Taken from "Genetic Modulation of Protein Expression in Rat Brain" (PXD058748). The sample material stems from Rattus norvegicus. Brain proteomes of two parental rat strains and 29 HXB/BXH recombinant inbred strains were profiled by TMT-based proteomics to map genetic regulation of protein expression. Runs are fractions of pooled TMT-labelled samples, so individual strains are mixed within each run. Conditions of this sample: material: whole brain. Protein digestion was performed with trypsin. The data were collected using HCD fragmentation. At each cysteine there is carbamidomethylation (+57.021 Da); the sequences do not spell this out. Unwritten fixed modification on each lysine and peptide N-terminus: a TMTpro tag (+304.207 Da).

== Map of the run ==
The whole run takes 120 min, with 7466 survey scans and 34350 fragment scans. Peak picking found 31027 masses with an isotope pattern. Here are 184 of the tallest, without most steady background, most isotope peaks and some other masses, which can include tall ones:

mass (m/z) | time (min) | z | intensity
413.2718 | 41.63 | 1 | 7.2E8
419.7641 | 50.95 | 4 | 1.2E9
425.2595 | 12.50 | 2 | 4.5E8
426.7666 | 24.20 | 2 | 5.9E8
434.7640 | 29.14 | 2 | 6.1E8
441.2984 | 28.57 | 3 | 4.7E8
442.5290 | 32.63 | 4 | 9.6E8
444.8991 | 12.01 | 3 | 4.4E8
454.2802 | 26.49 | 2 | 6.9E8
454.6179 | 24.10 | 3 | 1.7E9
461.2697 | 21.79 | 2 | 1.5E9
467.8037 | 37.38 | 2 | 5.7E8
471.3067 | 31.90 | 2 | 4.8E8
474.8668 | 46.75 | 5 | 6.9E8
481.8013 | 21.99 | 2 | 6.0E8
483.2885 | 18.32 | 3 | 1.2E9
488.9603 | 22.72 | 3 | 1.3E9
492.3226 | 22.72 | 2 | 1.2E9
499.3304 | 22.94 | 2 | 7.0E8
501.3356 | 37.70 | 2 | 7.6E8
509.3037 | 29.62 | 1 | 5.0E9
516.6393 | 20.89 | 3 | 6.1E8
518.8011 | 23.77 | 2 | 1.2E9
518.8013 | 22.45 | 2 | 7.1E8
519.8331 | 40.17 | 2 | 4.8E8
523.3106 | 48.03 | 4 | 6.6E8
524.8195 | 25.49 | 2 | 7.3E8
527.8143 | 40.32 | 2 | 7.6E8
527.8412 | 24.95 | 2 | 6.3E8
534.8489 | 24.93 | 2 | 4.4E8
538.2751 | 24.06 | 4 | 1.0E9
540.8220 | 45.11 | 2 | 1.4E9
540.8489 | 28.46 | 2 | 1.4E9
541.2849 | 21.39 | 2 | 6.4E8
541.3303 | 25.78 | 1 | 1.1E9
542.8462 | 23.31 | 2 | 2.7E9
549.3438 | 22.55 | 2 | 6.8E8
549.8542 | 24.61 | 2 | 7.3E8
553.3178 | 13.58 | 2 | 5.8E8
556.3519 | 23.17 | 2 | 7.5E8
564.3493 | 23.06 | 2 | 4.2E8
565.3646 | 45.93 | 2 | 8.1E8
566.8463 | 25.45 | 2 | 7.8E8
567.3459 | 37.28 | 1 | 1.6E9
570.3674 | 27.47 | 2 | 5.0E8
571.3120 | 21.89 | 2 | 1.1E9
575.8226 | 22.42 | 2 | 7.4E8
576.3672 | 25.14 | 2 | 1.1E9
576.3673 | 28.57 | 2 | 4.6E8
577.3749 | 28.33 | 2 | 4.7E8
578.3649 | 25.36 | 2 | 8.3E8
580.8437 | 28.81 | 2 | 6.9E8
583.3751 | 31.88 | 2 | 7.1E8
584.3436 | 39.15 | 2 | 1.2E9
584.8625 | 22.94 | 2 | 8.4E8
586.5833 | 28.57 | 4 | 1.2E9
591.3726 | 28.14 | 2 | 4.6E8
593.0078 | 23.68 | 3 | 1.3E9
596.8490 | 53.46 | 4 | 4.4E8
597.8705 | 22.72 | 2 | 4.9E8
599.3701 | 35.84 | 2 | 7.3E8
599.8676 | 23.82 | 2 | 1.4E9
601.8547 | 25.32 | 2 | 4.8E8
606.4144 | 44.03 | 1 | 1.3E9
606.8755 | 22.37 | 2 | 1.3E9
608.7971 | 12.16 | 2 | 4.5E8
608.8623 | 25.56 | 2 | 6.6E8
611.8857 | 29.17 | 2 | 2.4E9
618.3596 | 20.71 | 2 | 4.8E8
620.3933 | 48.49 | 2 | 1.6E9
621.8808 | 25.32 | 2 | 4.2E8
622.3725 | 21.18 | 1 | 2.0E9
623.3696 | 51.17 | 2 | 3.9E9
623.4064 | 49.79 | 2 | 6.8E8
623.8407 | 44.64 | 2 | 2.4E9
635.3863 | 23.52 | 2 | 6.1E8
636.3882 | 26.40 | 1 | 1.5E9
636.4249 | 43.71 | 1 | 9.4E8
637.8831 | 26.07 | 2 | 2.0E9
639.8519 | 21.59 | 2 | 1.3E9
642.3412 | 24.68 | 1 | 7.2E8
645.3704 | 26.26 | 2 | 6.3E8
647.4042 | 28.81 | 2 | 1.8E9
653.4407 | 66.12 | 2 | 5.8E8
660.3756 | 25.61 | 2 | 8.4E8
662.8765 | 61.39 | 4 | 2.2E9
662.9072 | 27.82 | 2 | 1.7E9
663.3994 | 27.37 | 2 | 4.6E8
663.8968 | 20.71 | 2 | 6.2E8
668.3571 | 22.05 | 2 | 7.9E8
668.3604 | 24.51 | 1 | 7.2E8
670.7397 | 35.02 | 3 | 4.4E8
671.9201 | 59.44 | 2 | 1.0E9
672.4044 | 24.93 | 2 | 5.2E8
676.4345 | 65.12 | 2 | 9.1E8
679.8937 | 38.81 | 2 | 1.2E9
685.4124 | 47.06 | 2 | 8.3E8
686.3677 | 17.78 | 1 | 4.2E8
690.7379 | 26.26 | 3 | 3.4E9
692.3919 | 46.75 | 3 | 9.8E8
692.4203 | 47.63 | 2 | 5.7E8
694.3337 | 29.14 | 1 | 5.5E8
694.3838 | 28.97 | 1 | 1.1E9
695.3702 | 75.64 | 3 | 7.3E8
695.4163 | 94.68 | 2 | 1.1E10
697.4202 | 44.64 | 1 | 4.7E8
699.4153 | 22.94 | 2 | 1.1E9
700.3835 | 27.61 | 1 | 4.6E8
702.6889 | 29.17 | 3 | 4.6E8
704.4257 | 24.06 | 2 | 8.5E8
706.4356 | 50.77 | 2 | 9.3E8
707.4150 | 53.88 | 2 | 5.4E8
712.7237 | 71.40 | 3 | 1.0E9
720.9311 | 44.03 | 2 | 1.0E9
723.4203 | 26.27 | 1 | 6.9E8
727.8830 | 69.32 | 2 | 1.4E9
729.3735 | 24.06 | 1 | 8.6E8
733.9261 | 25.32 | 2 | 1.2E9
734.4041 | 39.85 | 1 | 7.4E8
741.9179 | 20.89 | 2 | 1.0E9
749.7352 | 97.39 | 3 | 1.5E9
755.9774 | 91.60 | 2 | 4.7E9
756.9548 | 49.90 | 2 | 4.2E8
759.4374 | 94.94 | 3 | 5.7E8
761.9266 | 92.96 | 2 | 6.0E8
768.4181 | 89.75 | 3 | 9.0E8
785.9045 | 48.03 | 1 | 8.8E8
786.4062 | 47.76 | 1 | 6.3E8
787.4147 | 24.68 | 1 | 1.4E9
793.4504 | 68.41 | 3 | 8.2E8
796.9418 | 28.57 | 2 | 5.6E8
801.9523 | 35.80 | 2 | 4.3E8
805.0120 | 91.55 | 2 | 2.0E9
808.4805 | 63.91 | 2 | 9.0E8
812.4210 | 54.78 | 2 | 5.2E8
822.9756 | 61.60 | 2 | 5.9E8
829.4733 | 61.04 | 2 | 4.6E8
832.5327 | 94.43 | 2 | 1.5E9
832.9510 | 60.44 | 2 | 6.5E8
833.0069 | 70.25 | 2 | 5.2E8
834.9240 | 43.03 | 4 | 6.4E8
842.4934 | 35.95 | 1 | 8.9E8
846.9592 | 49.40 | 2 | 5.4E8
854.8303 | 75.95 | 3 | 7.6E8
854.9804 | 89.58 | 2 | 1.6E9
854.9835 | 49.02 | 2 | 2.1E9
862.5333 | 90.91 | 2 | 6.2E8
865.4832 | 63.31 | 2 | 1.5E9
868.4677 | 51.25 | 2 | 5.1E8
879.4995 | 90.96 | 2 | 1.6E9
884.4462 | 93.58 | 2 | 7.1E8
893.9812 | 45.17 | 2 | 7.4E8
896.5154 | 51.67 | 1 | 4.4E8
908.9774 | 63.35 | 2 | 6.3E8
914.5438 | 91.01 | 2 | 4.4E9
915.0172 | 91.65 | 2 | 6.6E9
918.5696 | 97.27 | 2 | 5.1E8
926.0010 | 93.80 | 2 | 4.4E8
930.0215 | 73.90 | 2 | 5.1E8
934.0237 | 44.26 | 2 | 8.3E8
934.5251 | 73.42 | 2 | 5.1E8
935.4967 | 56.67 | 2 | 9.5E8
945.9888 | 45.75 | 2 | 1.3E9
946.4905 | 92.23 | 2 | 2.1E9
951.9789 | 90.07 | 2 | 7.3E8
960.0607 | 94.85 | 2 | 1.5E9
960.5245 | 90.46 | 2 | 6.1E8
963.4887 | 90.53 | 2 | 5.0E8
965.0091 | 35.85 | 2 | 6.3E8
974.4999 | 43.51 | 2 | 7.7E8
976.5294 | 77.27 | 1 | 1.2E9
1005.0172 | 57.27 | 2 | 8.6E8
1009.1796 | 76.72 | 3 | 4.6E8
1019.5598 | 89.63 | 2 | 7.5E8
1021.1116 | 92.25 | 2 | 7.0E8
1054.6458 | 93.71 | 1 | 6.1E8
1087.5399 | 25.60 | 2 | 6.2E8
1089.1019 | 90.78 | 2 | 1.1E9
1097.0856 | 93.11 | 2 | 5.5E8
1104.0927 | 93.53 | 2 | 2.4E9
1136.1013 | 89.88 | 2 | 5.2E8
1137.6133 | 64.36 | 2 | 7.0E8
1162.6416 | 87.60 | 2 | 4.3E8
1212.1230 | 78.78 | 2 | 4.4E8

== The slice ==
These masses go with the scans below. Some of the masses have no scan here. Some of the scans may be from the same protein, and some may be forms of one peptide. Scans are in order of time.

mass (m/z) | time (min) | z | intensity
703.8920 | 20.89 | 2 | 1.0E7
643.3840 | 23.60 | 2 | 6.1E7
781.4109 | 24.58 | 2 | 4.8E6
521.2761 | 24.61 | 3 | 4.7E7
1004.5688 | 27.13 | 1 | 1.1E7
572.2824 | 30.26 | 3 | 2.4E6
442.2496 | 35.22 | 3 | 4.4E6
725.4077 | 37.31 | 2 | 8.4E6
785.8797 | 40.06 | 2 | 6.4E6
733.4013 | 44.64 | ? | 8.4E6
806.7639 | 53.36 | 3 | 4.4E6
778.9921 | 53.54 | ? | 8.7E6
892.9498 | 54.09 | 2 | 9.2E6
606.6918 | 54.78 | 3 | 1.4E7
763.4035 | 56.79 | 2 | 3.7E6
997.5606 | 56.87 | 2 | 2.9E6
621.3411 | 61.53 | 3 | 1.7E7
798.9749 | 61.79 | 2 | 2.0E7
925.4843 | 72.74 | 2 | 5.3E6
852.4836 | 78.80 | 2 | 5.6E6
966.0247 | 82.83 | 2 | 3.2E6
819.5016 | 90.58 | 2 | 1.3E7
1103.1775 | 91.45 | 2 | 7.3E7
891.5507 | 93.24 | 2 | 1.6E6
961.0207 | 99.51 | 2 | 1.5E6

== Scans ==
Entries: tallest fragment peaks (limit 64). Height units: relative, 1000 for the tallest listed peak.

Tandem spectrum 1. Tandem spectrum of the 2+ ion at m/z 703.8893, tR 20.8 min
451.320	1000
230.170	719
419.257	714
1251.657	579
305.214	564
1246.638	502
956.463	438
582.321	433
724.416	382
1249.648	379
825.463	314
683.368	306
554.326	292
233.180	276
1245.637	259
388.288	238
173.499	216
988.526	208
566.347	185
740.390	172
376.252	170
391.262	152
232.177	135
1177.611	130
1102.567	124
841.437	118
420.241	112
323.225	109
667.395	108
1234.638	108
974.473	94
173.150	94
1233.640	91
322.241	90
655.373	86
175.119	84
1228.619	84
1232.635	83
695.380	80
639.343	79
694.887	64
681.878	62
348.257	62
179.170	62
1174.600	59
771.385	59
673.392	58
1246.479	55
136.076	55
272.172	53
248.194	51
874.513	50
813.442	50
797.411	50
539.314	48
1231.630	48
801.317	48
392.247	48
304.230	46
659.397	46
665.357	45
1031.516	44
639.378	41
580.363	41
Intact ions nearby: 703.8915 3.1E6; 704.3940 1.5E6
Best match: NYTGTDK
Match confidence: near certain, 99%
Source protein: Protein phosphatase 4, regulatory subunit 2 (Ppp4r2, D4A8H5)
Peak identities:
- imm Y, 136.08
- whole tag, 305.21
- a1, 391.26
- b1, 419.26
- y1, 451.32
- a2, 554.33
- y2, 566.35
- b2, 582.32
- a3, 655.37
- b3-H2O, 665.36
- y3, 667.40
- b3, 683.37
- p-H2O^2, 694.89
- p-NH3^2, 695.38
- y4, 724.42
- b4, 740.39
- a5, 813.44
- y5, 825.46
- b5, 841.44
- b6, 956.46
- y6, 988.53

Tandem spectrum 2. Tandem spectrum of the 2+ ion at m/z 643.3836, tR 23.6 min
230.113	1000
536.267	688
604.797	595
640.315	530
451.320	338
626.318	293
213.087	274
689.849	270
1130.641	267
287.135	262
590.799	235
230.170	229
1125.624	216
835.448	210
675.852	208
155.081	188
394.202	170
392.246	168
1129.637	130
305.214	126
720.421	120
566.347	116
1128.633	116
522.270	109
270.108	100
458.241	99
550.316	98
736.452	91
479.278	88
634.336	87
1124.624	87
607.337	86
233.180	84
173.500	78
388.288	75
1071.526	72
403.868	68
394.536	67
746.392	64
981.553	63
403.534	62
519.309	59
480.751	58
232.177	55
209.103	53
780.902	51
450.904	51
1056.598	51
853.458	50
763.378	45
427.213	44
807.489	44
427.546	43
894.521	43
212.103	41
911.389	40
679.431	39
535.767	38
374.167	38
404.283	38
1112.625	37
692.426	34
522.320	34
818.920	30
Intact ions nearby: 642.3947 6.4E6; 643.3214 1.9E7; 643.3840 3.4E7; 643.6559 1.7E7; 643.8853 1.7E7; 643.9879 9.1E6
Best match: SSAGLDK
Match confidence: near certain, 99%
Source protein: Inositol-3-phosphate synthase 1 (Isyna1, Q6AYK3)
Peak identities:
- whole tag, 305.21
- b1, 392.25
- y1, 451.32
- b2, 479.28
- a3, 522.32
- b3, 550.32
- y2, 566.35
- b4, 607.34
- y3, 679.43
- a5, 692.43
- b5, 720.42
- y4, 736.45
- y5, 807.49
- b6, 835.45
- y6, 894.52

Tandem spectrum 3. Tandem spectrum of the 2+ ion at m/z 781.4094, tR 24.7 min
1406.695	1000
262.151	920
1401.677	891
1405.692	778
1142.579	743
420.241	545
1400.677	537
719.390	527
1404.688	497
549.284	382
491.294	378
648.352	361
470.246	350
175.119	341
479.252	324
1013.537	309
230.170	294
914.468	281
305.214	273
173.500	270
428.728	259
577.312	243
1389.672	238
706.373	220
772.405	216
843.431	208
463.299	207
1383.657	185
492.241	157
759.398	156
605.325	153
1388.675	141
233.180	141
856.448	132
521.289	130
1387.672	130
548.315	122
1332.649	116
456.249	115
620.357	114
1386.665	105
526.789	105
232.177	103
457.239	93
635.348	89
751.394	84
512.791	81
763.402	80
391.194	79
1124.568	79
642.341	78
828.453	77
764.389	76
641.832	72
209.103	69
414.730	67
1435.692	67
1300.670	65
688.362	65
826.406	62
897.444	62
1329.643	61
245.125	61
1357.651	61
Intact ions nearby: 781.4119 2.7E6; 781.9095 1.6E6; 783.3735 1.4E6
Best match: DEVAHTLTESR
Match confidence: near certain, 99%
Source protein: RAC-gamma serine/threonine-protein kinase (Akt3, Q63484)
Peak identities:
- y1, 175.12
- internal AH, 209.10
- y2-NH3, 245.13
- y2, 262.15
- whole tag, 305.21
- y3, 391.19
- b1, 420.24
- b5^2, 428.73
- b6-H2O^2, 470.25
- b6^2, 479.25
- y4, 492.24
- a2, 521.29
- b7-H2O^2, 526.79
- b2, 549.28
- b8-H2O^2, 577.31
- y5, 605.33
- a3, 620.36
- b9-H2O^2, 641.83
- b3, 648.35
- y6-H2O, 688.36
- y6, 706.37
- b4, 719.39
- p-H2O^2, 772.41
- y7-NH3, 826.41
- a5, 828.45
- y7, 843.43
- b5, 856.45
- y8-NH3, 897.44
- y8, 914.47
- y9, 1013.54
- y10-H2O, 1124.57
- y10, 1142.58
- b9, 1300.67

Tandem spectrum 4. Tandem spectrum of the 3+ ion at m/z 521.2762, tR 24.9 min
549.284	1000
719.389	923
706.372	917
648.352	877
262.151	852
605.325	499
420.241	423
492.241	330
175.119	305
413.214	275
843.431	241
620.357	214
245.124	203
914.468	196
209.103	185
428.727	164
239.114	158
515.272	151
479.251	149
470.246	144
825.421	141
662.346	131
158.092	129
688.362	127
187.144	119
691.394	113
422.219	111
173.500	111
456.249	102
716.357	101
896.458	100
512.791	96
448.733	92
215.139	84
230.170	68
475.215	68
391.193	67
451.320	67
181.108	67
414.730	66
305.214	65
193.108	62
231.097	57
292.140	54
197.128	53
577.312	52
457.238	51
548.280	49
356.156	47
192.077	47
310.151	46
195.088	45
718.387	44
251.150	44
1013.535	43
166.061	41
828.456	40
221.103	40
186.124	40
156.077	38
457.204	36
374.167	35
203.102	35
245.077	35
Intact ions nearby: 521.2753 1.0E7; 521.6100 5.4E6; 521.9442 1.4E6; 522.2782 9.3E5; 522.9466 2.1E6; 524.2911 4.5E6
The same neutral mass as scan 3, at another charge and at about the same time. Shared peaks include that scan's y2, y3, y4, y5, y6, y7, y8 and y9.
Best match: DEVAHTLTESR
Match confidence: near certain, 99%
Source protein: RAC-gamma serine/threonine-protein kinase (Akt3, Q63484)
Peak identities:
- y1-NH3, 158.09
- y1, 175.12
- internal AH-CO, 181.11
- internal TL-CO, 187.14
- internal TL-H2O, 197.13
- internal TE-CO, 203.10
- internal AH, 209.10
- internal TL, 215.14
- internal HT-H2O, 221.10
- internal TE, 231.10
- internal HT, 239.11
- y2-NH3, 245.12
- y2, 262.15
- internal AHT-H2O, 292.14
- whole tag, 305.21
- internal AHT, 310.15
- y3-NH3, 374.17
- y3, 391.19
- y7-H2O^2, 413.21
- b1, 420.24
- y7^2, 422.22
- b5^2, 428.73
- y8-H2O^2, 448.73
- b6-H2O^2, 470.25
- y4-NH3, 475.22
- b6^2, 479.25
- y4, 492.24
- p-H2O^3, 515.27
- b2, 549.28
- b8-H2O^2, 577.31
- y5, 605.33
- a3, 620.36
- b3, 648.35
- y6-H2O, 688.36
- a4, 691.39
- y6, 706.37
- b4, 719.39
- y7-H2O, 825.42
- y7, 843.43
- y8-H2O, 896.46
- y8, 914.47
- y9, 1013.54

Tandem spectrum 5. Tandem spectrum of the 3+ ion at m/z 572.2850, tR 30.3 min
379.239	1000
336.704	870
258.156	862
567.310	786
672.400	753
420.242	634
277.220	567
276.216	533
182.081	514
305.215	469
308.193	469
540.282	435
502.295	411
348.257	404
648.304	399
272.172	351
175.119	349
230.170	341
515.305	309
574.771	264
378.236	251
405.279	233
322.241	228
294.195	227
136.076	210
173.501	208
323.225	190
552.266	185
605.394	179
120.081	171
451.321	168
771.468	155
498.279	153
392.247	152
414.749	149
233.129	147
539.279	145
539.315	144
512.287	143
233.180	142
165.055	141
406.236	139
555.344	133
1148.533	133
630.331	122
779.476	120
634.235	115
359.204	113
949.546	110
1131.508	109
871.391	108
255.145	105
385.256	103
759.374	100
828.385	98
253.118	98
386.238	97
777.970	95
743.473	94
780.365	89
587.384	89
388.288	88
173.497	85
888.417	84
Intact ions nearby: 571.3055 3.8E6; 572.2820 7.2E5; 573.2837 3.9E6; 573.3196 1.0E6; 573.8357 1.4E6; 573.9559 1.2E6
Best match: DFPYEEDSRPR
Match confidence: near certain, 99%
Source protein: Splicing factor 45 (Rbm17, Q6AY02)
Peak identities:
- imm F, 120.08
- imm Y, 136.08
- y1, 175.12
- y2-NH3, 255.15
- y4^2, 258.16
- y2, 272.17
- whole tag, 305.22
- a1, 392.25
- b1, 420.24
- y4-NH3, 498.28
- y4, 515.31
- a2, 539.32
- b2, 567.31
- y9^2, 574.77
- y5, 630.33
- internal PYEED, 634.24
- y10^2, 648.30
- y6, 759.37
- y7-NH3, 871.39
- y7, 888.42
- y9-NH3, 1131.51
- y9, 1148.53

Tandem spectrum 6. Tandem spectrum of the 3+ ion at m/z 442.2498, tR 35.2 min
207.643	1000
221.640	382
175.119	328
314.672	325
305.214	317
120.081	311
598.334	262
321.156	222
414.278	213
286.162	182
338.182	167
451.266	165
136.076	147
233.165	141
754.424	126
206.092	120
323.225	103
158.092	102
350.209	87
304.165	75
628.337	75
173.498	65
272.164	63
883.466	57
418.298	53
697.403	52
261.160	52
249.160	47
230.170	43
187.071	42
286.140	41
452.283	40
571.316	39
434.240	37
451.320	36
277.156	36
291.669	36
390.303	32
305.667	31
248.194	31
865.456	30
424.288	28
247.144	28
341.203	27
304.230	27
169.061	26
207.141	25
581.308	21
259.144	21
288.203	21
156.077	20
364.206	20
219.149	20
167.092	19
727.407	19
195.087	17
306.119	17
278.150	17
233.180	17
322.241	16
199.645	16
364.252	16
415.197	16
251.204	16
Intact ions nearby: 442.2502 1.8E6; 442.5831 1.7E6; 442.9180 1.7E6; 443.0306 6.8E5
Best match: HEGVFIYR
Match confidence: near certain, 99%
Source protein: RCG32973 (Fbll1, A6HDI9)
Peak identities:
- imm F, 120.08
- imm Y, 136.08
- y1-NH3, 158.09
- internal EG-H2O, 169.06
- y1, 175.12
- internal EG, 187.07
- internal VF-CO, 219.15
- b1^2, 221.64
- internal FI-CO, 233.17
- internal VF, 247.14
- internal FI, 261.16
- b2-H2O^2, 277.16
- internal EGV, 286.14
- b2^2, 286.16
- internal GVF, 304.17
- whole tag, 305.21
- b3-H2O^2, 305.67
- b3^2, 314.67
- y2-NH3, 321.16
- y2, 338.18
- b4^2, 364.21
- a1, 414.28
- y3-NH3, 434.24
- y3, 451.27
- b2, 571.32
- y4-NH3, 581.31
- y4, 598.33
- b3, 628.34
- y5, 697.40
- b4, 727.41
- y6, 754.42
- y7-H2O, 865.46
- y7, 883.47

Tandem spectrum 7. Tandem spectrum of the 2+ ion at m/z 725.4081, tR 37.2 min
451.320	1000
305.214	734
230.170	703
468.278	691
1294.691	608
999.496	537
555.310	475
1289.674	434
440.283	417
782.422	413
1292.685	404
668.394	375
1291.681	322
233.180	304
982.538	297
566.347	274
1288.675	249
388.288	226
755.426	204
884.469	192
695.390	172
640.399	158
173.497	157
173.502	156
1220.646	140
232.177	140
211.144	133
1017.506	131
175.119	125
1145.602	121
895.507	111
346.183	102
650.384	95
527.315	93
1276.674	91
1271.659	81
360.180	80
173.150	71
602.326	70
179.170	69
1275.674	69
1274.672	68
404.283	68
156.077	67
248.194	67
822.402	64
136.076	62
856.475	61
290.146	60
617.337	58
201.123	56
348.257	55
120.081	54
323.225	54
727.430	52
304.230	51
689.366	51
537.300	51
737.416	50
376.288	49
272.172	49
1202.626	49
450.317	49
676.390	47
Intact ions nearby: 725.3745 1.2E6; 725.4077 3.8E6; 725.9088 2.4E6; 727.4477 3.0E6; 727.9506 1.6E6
Best match: YSLSEDK
Match confidence: near certain, 99%
Source protein: Plexin-A1 (Plxna1, A0A8I6AGW9)
Peak identities:
- imm Y, 136.08
- internal SL, 201.12
- whole tag, 305.21
- a1, 440.28
- y1, 451.32
- b1, 468.28
- a2, 527.32
- b2-H2O, 537.30
- b2, 555.31
- y2, 566.35
- a3, 640.40
- b3-H2O, 650.38
- b3, 668.39
- y3, 695.39
- a4, 727.43
- b4-H2O, 737.42
- b4, 755.43
- y4, 782.42
- a5, 856.48
- b5, 884.47
- y5, 895.51
- y6, 982.54
- b6, 999.50

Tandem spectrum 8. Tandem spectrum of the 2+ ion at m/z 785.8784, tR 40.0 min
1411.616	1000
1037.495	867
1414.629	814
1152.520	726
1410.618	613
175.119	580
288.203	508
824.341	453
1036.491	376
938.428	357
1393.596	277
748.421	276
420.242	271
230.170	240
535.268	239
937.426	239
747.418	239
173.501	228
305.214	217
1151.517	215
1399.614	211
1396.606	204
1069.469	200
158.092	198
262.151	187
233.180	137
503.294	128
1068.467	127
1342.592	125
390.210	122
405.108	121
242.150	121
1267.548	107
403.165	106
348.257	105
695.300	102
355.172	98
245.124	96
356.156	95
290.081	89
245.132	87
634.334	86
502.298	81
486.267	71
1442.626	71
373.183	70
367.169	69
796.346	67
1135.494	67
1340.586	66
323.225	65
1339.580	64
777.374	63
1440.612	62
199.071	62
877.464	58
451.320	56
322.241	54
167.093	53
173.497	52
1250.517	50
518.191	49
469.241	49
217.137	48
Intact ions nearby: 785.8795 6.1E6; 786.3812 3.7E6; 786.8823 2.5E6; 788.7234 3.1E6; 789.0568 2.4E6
Best match: DDCELMLQSR
Match confidence: near certain, 99%
Source protein: Centrosomal protein 170B (Cep170b, D4A1G8)
Peak identities:
- y1-NH3, 158.09
- y1, 175.12
- y2-NH3, 245.12
- y2, 262.15
- whole tag, 305.21
- y3-NH3, 373.18
- y3, 390.21
- internal CEL, 403.17
- internal DCE, 405.11
- b1, 420.24
- y4-NH3, 486.27
- y4, 503.29
- internal DCEL, 518.19
- b2, 535.27
- y5, 634.33
- b3, 695.30
- y6, 747.42
- p-NH3^2, 777.37
- a4, 796.35
- b4, 824.34
- b5, 937.43
- y8, 1036.49
- b6, 1068.47
- y9, 1151.52

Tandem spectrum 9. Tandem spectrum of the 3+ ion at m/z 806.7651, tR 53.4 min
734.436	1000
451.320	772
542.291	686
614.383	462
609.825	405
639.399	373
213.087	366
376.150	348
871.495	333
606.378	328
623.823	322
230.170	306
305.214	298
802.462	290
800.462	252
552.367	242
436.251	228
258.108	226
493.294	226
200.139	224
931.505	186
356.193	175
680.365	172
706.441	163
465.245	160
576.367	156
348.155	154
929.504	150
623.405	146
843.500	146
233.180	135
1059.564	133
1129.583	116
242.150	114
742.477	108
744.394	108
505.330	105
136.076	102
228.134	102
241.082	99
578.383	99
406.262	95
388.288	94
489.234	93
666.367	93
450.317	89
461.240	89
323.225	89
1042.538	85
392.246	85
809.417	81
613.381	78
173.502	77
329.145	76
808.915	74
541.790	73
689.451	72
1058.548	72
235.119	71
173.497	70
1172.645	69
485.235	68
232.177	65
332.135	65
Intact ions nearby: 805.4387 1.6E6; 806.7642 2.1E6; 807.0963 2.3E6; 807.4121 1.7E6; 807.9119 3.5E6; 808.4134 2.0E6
Best match: STLQHPDYLQEYSTK
Match confidence: near certain, 99%
Source protein: Receptor tyrosine-protein kinase erbB-4 (Erbb4, Q62956)
Peak identities:
- imm Y, 136.08
- internal PD, 213.09
- internal HP, 235.12
- internal LQ, 242.15
- internal QE, 258.11
- whole tag, 305.21
- internal PDY, 376.15
- b1, 392.25
- b5^2, 436.25
- y1, 451.32
- internal PDYL, 489.23
- b2, 493.29
- b7^2, 542.29
- y2, 552.37
- a3, 578.38
- b3, 606.38
- b8^2, 623.82
- y3, 639.40
- b9^2, 680.37
- a4, 706.44
- b4, 734.44
- b10^2, 744.39
- y4, 802.46
- b11^2, 808.92
- b11^2 M+1, 809.42
- a5, 843.50
- b5, 871.50
- y5, 931.51
- y6-NH3, 1042.54
- y6, 1059.56
- y7, 1172.65

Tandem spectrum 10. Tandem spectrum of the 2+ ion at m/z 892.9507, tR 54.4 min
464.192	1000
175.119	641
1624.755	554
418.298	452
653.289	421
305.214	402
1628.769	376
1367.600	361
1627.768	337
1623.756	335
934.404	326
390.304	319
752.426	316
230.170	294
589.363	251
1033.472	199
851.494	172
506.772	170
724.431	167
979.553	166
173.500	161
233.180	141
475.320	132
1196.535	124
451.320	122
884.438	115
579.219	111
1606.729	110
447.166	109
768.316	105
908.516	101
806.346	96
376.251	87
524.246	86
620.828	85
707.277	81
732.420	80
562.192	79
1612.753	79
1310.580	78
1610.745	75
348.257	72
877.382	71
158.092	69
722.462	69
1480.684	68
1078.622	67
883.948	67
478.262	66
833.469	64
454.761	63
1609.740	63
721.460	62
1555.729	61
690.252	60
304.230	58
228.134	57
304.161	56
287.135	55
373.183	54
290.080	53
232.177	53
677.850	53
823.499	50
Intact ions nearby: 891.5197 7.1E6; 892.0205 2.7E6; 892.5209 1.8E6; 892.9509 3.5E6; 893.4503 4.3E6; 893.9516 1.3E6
Best match: LGNYVGAVQDCER
Match confidence: near certain, 99%
Source protein: Small glutamine-rich tetratricopeptide repeat-containing protein alpha (Sgta, O70593)
Peak identities:
- y1-NH3, 158.09
- y1, 175.12
- internal VQ, 228.13
- y2-NH3, 287.14
- internal CE, 290.08
- y2, 304.16
- whole tag, 305.21
- a1, 390.30
- b1, 418.30
- y3-NH3, 447.17
- y3, 464.19
- b2, 475.32
- y4-NH3, 562.19
- y4, 579.22
- b3, 589.36
- y5-NH3, 690.25
- y5, 707.28
- a4, 724.43
- b4, 752.43
- y6, 806.35
- a5, 823.50
- b5, 851.49
- y7, 877.38
- p-H2O^2, 883.95
- p-NH3^2, 884.44
- b6, 908.52
- y8, 934.40
- b7, 979.55
- y9, 1033.47
- b8, 1078.62
- y10, 1196.54
- y11, 1310.58
- y12, 1367.60

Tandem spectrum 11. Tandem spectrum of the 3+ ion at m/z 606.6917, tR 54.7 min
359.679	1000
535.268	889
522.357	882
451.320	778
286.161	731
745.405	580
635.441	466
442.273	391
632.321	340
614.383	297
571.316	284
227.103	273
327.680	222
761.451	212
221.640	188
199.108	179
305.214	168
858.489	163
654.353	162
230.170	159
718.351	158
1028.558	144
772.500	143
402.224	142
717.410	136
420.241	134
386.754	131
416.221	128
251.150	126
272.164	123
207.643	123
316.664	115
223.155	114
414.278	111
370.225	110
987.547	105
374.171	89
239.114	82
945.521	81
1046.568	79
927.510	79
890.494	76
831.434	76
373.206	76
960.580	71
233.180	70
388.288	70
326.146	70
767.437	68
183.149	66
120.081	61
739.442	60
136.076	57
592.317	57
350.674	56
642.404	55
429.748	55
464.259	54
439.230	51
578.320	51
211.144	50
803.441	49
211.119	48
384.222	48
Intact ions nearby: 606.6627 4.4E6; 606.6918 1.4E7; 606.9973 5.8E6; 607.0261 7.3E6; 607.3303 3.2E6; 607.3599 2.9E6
Best match: DDPIISTHLAK
Match confidence: near certain, 99%
Source protein: 26S proteasome non-ATPase regulatory subunit 11 (Psmd11, F1LMZ8)
Peak identities:
- internal PI-CO, 183.15
- internal TH-CO, 211.12
- internal PI, 211.14
- internal HL-CO, 223.16
- internal TH, 239.11
- internal HL, 251.15
- whole tag, 305.21
- internal STH, 326.15
- y4^2, 386.75
- b1, 420.24
- internal ISTH, 439.23
- y1, 451.32
- y2, 522.36
- b2, 535.27
- b8^2, 592.32
- b3, 632.32
- y3, 635.44
- y9^2, 642.40
- a4, 717.41
- b4, 745.41
- y4, 772.50
- b5, 858.49
- b6-H2O, 927.51
- b6, 945.52
- y6, 960.58
- b7-H2O, 1028.56
- b7, 1046.57
Further peaks fit a co-eluting peptide: HEM[+15.9949]LPEFYK (3+, m/z 606.66): b2 571.32, y2 614.38, b3 718.35, y3 761.45, b4 831.43, y4 890.49, y5 987.55

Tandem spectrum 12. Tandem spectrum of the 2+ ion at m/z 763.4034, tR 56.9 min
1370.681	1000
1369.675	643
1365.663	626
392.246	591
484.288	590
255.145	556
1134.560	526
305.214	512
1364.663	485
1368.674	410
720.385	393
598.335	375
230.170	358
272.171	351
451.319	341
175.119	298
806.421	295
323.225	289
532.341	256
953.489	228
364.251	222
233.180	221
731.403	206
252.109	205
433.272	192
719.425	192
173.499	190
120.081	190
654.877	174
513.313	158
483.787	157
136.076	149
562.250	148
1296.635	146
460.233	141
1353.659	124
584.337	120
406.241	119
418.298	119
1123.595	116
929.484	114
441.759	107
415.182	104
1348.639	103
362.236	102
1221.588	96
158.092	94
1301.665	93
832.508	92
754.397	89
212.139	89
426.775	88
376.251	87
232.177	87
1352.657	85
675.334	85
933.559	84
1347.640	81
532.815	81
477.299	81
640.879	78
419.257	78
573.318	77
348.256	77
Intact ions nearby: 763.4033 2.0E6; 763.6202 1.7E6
Best match: SPSTEFIGMPR
Match confidence: near certain, 99%
Source protein: Glutamate carboxypeptidase 2 (Folh1, P70627)
Peak identities:
- imm F, 120.08
- y1-NH3, 158.09
- y1, 175.12
- y2-NH3, 255.15
- y2, 272.17
- whole tag, 305.21
- a1, 364.25
- b1, 392.25
- internal PSTE, 415.18
- y4, 460.23
- internal PSTEF, 562.25
- y5, 573.32
- internal PSTEFI, 675.33
- y6, 720.39
- p-H2O^2, 754.40
- b5, 806.42
- b6, 953.49
- b8, 1123.60
- y10, 1134.56

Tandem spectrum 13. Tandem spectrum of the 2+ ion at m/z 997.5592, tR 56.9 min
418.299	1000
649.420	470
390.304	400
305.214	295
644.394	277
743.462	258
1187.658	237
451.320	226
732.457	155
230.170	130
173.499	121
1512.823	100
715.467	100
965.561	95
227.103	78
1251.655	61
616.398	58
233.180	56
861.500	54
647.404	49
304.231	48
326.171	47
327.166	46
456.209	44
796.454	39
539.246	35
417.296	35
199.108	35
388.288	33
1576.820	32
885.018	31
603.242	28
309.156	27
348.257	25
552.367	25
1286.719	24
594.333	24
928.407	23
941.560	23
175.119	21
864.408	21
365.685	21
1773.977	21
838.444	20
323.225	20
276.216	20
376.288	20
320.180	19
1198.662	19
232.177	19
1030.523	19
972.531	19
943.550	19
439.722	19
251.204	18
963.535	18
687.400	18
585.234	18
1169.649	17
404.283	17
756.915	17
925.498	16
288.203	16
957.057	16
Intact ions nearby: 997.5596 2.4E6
Best match: LPEVPTQEM[+15.9949]PTK
Match confidence: near certain, 99%
Source protein: Centrosomal protein 170B (Cep170b, D4A1G8)
Peak identities:
- internal PT, 199.11
- internal PE, 227.10
- whole tag, 305.21
- internal PTQ-H2O, 309.16
- internal PEV, 326.17
- internal PTQ, 327.17
- a1, 390.30
- b1, 418.30
- y1, 451.32
- internal PTQE, 456.21
- y2, 552.37
- internal PTQEM[+15.9949], 603.24
- a3, 616.40
- b3, 644.39
- y3, 649.42
- a4, 715.47
- y4-CH4SO, 732.46
- b4, 743.46
- y4, 796.45
- y5-CH4SO, 861.50
- y5, 925.50
- b6, 941.56
- p-CH4SO^2, 965.56
- y8-CH4SO, 1187.66
- b8, 1198.66
- y8, 1251.66
- y9-CH4SO, 1286.72
- y11-CH4SO, 1512.82
- y11, 1576.82

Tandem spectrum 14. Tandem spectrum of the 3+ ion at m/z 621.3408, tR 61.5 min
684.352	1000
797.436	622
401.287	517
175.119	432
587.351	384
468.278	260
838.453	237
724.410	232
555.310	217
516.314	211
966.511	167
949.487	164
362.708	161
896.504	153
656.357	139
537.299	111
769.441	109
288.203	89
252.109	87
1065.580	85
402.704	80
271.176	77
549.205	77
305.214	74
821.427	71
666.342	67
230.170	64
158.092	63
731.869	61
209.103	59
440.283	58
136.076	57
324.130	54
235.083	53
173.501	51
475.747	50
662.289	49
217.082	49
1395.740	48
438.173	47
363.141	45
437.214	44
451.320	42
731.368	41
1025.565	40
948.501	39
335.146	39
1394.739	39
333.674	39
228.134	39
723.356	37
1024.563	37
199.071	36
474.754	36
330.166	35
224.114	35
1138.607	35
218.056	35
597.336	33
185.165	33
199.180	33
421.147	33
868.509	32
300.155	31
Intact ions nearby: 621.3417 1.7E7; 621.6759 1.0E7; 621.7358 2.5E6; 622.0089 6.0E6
Best match: YSELVQNHADLLR
Match confidence: near certain, 99%
Source protein: Huntingtin interacting protein 1 (Hip1, A0ABK0LGQ7)
Peak identities:
- imm Y, 136.08
- y1-NH3, 158.09
- y1, 175.12
- internal SE-H2O, 199.07
- internal HA, 209.10
- internal SE, 217.08
- internal NH-CO, 224.11
- internal VQ, 228.13
- internal NH, 252.11
- y2-NH3, 271.18
- y2, 288.20
- internal ADL, 300.16
- whole tag, 305.21
- internal HAD, 324.13
- internal SEL, 330.17
- y6^2, 362.71
- y3, 401.29
- internal HADL, 437.21
- internal NHAD, 438.17
- a1, 440.28
- b1, 468.28
- y8-H2O^2, 474.75
- y4, 516.31
- b2-H2O, 537.30
- b2, 555.31
- y5, 587.35
- a3, 656.36
- b3-H2O, 666.34
- b3, 684.35
- y6, 724.41
- b10^2, 731.37
- b10^2 M+1, 731.87
- a4, 769.44
- b4, 797.44
- y7-NH3, 821.43
- y7, 838.45
- a5, 868.51
- b5, 896.50
- y8-H2O, 948.50
- y8-NH3, 949.49
- y8, 966.51
- b6, 1024.56
- b6 M+1, 1025.57
- y9, 1065.58
- b7, 1138.61
- y12, 1394.74
- y12 M+1, 1395.74

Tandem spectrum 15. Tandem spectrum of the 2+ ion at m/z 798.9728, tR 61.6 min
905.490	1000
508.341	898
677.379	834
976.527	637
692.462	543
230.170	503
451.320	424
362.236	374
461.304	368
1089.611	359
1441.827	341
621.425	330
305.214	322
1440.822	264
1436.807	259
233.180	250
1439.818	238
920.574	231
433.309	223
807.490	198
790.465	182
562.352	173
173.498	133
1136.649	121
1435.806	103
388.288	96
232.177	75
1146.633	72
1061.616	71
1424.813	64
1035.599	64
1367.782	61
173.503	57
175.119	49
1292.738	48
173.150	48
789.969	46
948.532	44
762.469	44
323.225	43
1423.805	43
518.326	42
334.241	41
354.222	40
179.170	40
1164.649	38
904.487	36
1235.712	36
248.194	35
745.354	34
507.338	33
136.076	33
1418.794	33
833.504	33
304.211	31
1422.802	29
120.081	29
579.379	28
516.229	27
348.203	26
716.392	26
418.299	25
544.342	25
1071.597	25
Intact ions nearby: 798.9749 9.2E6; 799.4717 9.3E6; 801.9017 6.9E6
Best match: GVTDLDAIGK
Match confidence: near certain, 99%
Source protein: Carboxyl-terminal PDZ ligand of neuronal nitric oxide synthase protein (Nos1ap, O54960)
Peak identities:
- whole tag, 305.21
- a1, 334.24
- b1, 362.24
- a2, 433.31
- y1, 451.32
- b2, 461.30
- y2, 508.34
- b3-H2O, 544.34
- b3, 562.35
- y3, 621.43
- b4, 677.38
- y4, 692.46
- a5, 762.47
- p-H2O^2, 789.97
- b5, 790.47
- y5, 807.49
- b6, 905.49
- y6, 920.57
- a7, 948.53
- b7, 976.53
- y7, 1035.60
- a8, 1061.62
- b8-H2O, 1071.60
- b8, 1089.61
- y8, 1136.65
- b9, 1146.63
- y9, 1235.71

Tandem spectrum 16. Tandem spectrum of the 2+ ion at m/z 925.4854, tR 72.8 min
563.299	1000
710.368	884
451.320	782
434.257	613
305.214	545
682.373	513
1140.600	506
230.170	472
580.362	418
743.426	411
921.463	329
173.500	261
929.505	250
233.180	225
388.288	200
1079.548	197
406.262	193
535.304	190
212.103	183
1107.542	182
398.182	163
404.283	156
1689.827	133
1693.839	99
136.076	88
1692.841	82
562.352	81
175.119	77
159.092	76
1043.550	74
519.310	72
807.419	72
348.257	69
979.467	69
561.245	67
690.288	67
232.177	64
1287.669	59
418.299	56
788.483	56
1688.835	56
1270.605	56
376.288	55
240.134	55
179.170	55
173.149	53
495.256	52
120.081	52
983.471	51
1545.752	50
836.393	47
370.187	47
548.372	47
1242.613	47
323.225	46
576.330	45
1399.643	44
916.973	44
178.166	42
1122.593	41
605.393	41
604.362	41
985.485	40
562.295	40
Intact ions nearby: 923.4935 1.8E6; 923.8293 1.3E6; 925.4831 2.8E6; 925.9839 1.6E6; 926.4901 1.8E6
Best match: EEFPNWYEK
Match confidence: near certain, 99%
Source protein: Tyrosine-protein kinase BAZ1B (Baz1b, A6J0E2)
Peak identities:
- imm F, 120.08
- imm Y, 136.08
- imm W, 159.09
- internal PN, 212.10
- whole tag, 305.21
- internal PNW, 398.18
- a1, 406.26
- b1, 434.26
- y1, 451.32
- a2, 535.30
- internal PNWY, 561.25
- y6-NH3^2, 562.30
- y2-H2O, 562.35
- b2, 563.30
- y2, 580.36
- a3, 682.37
- internal PNWYE, 690.29
- b3, 710.37
- y3, 743.43
- b4, 807.42
- p-NH3^2, 916.97
- b5, 921.46
- y4, 929.51
- y5, 1043.55
- a6, 1079.55
- b6, 1107.54
- y6-H2O, 1122.59
- y6, 1140.60
- a7, 1242.61
- b7, 1270.61
- y7, 1287.67
- b8, 1399.64

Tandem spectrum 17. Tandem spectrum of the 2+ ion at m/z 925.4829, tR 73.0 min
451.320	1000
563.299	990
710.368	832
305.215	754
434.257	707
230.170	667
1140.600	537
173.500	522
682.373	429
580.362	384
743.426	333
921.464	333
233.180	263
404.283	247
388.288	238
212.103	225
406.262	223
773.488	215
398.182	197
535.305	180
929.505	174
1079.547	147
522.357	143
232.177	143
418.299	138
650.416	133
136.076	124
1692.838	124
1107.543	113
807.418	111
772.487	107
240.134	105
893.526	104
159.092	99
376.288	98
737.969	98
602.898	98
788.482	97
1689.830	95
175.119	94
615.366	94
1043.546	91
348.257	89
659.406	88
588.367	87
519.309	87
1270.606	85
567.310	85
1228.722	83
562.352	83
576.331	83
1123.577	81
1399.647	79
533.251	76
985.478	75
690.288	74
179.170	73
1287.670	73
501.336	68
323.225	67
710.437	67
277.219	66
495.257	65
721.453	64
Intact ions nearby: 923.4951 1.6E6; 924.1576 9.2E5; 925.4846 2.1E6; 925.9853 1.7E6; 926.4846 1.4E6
Same precursor as scan 16 and at about the same time. The peaks in common include scan 16's b8, y1, y2, y3, y4, y5, y6 and y7.
Best match: EEFPNWYEK
Match confidence: near certain, 99%
Source protein: Tyrosine-protein kinase BAZ1B (Baz1b, A6J0E2)
Peak identities:
- imm Y, 136.08
- imm W, 159.09
- internal PN, 212.10
- whole tag, 305.22
- internal PNW, 398.18
- a1, 406.26
- b1, 434.26
- y1, 451.32
- a2, 535.31
- y2-H2O, 562.35
- b2, 563.30
- y2, 580.36
- a3, 682.37
- internal PNWYE, 690.29
- b3, 710.37
- y3, 743.43
- b4, 807.42
- b5, 921.46
- y4, 929.51
- y5, 1043.55
- a6, 1079.55
- b6, 1107.54
- y6-NH3, 1123.58
- y6, 1140.60
- b7, 1270.61
- y7, 1287.67
- b8, 1399.65

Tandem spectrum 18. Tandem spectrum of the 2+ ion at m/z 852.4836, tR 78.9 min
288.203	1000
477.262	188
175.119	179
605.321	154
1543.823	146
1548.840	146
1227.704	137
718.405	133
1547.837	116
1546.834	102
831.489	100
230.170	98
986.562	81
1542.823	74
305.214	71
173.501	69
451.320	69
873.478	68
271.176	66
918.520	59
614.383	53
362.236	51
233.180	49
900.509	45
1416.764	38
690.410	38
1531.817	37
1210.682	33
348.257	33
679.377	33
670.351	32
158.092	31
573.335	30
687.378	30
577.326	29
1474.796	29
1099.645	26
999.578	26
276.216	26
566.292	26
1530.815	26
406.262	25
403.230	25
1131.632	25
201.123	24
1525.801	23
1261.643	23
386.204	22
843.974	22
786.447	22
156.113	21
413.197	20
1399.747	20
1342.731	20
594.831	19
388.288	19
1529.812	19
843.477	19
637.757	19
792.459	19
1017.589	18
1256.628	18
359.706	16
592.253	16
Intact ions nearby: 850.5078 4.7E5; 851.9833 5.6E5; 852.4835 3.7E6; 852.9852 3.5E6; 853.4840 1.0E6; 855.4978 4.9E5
Best match: GDQILSVNGIDLR
Match confidence: near certain, 99%
Source protein: Disks large homolog 2 (Dlg2, Q63622)
Peak identities:
- y1-NH3, 158.09
- y1, 175.12
- internal LS, 201.12
- y2-NH3, 271.18
- y2, 288.20
- whole tag, 305.21
- b1, 362.24
- y3-NH3, 386.20
- y3, 403.23
- b2, 477.26
- y5, 573.34
- a3, 577.33
- b3, 605.32
- y6-NH3, 670.35
- y6, 687.38
- a4, 690.41
- b4, 718.41
- y7, 786.45
- b5, 831.49
- p-H2O^2, 843.48
- p-NH3^2, 843.97
- y8, 873.48
- b6-H2O, 900.51
- b6, 918.52
- y9, 986.56
- b7-H2O, 999.58
- b7, 1017.59
- y10, 1099.65
- b8, 1131.63
- y11-NH3, 1210.68
- y11, 1227.70
- y12, 1342.73
- b11-NH3, 1399.75
- b11, 1416.76

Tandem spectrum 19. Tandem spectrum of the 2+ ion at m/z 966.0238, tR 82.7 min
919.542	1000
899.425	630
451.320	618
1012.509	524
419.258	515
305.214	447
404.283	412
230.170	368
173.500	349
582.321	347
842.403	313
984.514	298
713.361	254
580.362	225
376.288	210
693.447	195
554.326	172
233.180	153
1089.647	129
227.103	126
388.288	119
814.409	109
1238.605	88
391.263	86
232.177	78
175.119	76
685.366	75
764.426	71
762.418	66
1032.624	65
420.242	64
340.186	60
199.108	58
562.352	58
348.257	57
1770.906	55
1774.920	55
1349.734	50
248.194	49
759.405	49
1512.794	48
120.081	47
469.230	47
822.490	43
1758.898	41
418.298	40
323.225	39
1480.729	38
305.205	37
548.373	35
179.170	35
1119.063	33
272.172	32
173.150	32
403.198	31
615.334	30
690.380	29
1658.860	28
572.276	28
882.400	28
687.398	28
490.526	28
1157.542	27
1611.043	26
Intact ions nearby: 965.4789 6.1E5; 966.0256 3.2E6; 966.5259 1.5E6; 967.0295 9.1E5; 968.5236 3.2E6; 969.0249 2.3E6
Best match: NYMEGLPELEK
Match confidence: near certain, 99%
Source protein: Mitogen-activated protein kinase 12 (Mapk12, Q63538)
Peak identities:
- internal PE-CO, 199.11
- internal PE, 227.10
- whole tag, 305.21
- internal LPE, 340.19
- a1, 391.26
- b1, 419.26
- y1, 451.32
- internal PELE, 469.23
- a2, 554.33
- y2-H2O, 562.35
- y2, 580.36
- b2, 582.32
- a3, 685.37
- y3, 693.45
- b3, 713.36
- a4, 814.41
- y4, 822.49
- b4, 842.40
- b5-NH3, 882.40
- b5, 899.43
- y5, 919.54
- a6, 984.51
- b6, 1012.51
- y6, 1032.62
- y7, 1089.65
- b8, 1238.61
- y9, 1349.73
- b10, 1480.73
- y10, 1512.79

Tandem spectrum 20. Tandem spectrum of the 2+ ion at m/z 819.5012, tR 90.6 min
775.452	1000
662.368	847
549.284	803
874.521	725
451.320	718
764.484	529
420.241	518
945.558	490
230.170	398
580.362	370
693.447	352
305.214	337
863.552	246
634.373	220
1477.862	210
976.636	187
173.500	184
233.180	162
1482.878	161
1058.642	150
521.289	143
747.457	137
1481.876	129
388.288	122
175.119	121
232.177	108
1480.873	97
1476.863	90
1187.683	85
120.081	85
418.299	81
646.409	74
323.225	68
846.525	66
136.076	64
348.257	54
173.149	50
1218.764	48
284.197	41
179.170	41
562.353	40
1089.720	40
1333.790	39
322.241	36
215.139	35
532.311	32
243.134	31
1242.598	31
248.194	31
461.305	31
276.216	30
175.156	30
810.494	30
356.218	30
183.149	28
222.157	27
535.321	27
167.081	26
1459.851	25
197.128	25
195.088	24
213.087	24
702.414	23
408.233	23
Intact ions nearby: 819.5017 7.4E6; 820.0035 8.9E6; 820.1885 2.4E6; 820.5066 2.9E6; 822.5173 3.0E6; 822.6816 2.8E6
Best match: DEILVALEK
Match confidence: near certain, 99%
Source protein: Plexin-A1 (Plxna1, A0A8I6AGW9)
Peak identities:
- internal EI-CO, 215.14
- internal EI, 243.13
- internal LVA, 284.20
- whole tag, 305.21
- internal EIL, 356.22
- b1, 420.24
- y1, 451.32
- a2, 521.29
- b2, 549.28
- y2-H2O, 562.35
- y2, 580.36
- a3, 634.37
- b3, 662.37
- y3, 693.45
- y4-NH3, 747.46
- y4, 764.48
- b4, 775.45
- p-H2O^2, 810.49
- y5-NH3, 846.53
- y5, 863.55
- b5, 874.52
- b6, 945.56
- y6, 976.64
- b7, 1058.64
- y7, 1089.72
- b8, 1187.68
- y8, 1218.76

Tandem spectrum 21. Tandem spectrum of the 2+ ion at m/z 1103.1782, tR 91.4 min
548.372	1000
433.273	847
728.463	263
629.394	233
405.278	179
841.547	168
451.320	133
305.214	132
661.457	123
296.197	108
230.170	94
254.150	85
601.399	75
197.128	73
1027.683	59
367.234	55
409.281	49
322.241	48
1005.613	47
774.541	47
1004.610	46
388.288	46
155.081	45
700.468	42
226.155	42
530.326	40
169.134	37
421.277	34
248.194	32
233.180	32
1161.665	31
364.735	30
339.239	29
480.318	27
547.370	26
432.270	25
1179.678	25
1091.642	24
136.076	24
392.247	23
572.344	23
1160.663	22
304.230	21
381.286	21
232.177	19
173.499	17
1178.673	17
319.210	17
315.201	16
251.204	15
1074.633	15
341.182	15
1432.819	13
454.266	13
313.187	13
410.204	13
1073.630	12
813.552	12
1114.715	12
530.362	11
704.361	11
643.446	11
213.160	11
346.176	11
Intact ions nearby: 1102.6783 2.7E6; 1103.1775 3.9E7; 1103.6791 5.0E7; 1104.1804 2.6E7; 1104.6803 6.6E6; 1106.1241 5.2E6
Best match: QPVVIYSSPGVLLPK
Match confidence: near certain, 99%
Source protein: Carnitine O-acetyltransferase (Crat, Q704S8)
Peak identities:
- imm Y, 136.08
- internal PG, 155.08
- internal PV-CO, 169.13
- internal PV, 197.13
- internal VI, 213.16
- internal PGV, 254.15
- internal PVV, 296.20
- whole tag, 305.21
- internal SPGV, 341.18
- internal PGVL, 367.23
- a1, 405.28
- internal PVVI, 409.28
- b1, 433.27
- y1, 451.32
- internal PGVLL, 480.32
- b2, 530.33
- y2-H2O, 530.36
- y2, 548.37
- internal PVVIY, 572.34
- a3, 601.40
- b3, 629.39
- y3-H2O, 643.45
- y3, 661.46
- a4, 700.47
- b4, 728.46
- y4, 774.54
- a5, 813.55
- b5, 841.55
- b6, 1004.61
- b6 M+1, 1005.61
- y7, 1027.68
- b7-H2O, 1073.63
- b7-H2O M+1, 1074.63
- b7, 1091.64
- y8, 1114.72
- b8-H2O, 1160.66
- b8-H2O M+1, 1161.67
- b8, 1178.67
- b8 M+1, 1179.68

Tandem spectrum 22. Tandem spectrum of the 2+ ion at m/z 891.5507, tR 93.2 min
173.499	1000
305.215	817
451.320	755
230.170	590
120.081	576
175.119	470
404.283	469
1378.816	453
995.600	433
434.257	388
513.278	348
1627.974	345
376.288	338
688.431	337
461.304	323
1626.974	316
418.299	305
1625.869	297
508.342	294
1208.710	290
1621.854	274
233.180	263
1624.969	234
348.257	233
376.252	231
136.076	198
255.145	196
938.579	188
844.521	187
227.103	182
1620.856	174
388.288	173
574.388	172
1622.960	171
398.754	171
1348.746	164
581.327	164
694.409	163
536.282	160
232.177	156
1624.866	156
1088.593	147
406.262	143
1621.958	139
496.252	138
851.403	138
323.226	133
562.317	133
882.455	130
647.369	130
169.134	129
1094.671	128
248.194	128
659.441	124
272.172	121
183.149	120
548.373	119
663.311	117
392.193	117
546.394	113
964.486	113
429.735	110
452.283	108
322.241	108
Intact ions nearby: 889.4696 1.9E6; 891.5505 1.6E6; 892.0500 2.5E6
Best match: VGINVGPVVAGVIGAR
Match confidence: very likely, 90%
Source protein: Adenylate cyclase type 1 (Adcy1, A0ABK0LB28)
Peak identities:
- y1, 175.12
- whole tag, 305.22
- a1, 376.29
- b1, 404.28
- b2, 461.30
- a3, 546.39
- b3, 574.39
- b4, 688.43
- b6, 844.52
- y10, 938.58
- y11, 995.60
- y12, 1094.67
- y13, 1208.71
- y15, 1378.82

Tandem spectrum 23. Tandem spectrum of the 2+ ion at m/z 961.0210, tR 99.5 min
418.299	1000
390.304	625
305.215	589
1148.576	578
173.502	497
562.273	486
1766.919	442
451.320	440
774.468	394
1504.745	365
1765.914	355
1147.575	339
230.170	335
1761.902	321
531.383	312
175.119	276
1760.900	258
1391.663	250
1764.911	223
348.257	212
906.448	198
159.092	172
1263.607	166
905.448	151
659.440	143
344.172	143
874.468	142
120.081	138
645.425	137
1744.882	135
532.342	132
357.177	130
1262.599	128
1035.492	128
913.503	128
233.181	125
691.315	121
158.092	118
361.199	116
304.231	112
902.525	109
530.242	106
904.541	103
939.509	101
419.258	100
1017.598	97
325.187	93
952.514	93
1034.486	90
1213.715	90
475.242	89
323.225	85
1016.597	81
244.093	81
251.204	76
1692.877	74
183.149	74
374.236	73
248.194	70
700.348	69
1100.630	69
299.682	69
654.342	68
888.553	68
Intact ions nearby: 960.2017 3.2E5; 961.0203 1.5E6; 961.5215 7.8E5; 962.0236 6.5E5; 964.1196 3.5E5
Best match: IIQDIETIESNWR
Match confidence: near certain, 99%
Source protein: Beta-transducin repeat containing E3 ubiquitin protein ligase (Btrc, A0A8I6G2R1)
Peak identities:
- y1-NH3, 158.09
- imm W, 159.09
- y1, 175.12
- whole tag, 305.22
- y2-NH3, 344.17
- internal IQD, 357.18
- y2, 361.20
- a1, 390.30
- b1, 418.30
- y3, 475.24
- b2, 531.38
- y4, 562.27
- b3, 659.44
- y5, 691.32
- b4, 774.47
- y7, 905.45
- p-NH3^2, 952.51
- b6, 1016.60
- b6 M+1, 1017.60
- y8, 1034.49
- y9, 1147.58
- y10, 1262.60
- y10 M+1, 1263.61

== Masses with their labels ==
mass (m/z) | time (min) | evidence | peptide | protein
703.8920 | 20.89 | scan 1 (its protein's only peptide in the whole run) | NYTGTDK | Ppp4r2 (rests on one peptide)
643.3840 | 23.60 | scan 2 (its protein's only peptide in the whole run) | SSAGLDK | Isyna1 (rests on one peptide)
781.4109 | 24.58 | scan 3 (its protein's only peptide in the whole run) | DEVAHTLTESR | Akt3 (rests on one peptide)
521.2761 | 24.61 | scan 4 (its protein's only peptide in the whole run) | DEVAHTLTESR | Akt3 (rests on one peptide)
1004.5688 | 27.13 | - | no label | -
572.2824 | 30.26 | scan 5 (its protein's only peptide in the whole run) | DFPYEEDSRPR | Rbm17 (rests on one peptide)
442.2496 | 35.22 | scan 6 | HEGVFIYR | Fbll1
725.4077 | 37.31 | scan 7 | YSLSEDK | Plxna1
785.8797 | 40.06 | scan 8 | DDCELMLQSR | Cep170b
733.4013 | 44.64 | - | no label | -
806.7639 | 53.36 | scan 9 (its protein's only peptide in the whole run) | STLQHPDYLQEYSTK | Erbb4 (rests on one peptide)
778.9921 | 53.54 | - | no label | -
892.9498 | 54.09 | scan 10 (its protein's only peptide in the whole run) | LGNYVGAVQDCER | Sgta (rests on one peptide)
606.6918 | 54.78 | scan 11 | DDPIISTHLAK | Psmd11
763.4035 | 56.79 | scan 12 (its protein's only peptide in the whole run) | SPSTEFIGMPR | Folh1 (rests on one peptide)
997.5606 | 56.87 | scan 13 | LPEVPTQEM[+15.9949]PTK | Cep170b
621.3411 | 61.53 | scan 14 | YSELVQNHADLLR | Hip1
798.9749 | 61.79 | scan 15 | GVTDLDAIGK | Nos1ap
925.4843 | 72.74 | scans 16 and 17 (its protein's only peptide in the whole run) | EEFPNWYEK | Baz1b (rests on one peptide)
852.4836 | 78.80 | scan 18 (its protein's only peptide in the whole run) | GDQILSVNGIDLR | Dlg2 (rests on one peptide)
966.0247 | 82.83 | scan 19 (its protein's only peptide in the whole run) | NYMEGLPELEK | Mapk12 (rests on one peptide)
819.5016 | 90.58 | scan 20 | DEILVALEK | Plxna1
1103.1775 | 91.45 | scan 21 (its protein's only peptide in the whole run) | QPVVIYSSPGVLLPK | Crat (rests on one peptide)
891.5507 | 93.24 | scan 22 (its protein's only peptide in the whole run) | VGINVGPVVAGVIGAR | Adcy1 (rests on one peptide)
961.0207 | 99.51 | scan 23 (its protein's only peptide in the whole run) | IIQDIETIESNWR | Btrc (rests on one peptide)

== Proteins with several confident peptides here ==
- Scans 7 and 20: 2 peptides of Plexin-A1 (Plxna1, A0A8I6AGW9). These scans cover residues 1585-1591 and 1963-1971 of its 1995 residues.
- Scans 8 and 13: 2 peptides of Centrosomal protein 170B (Cep170b, D4A1G8). These scans cover residues 28-37 and 239-250 of its 1575 residues.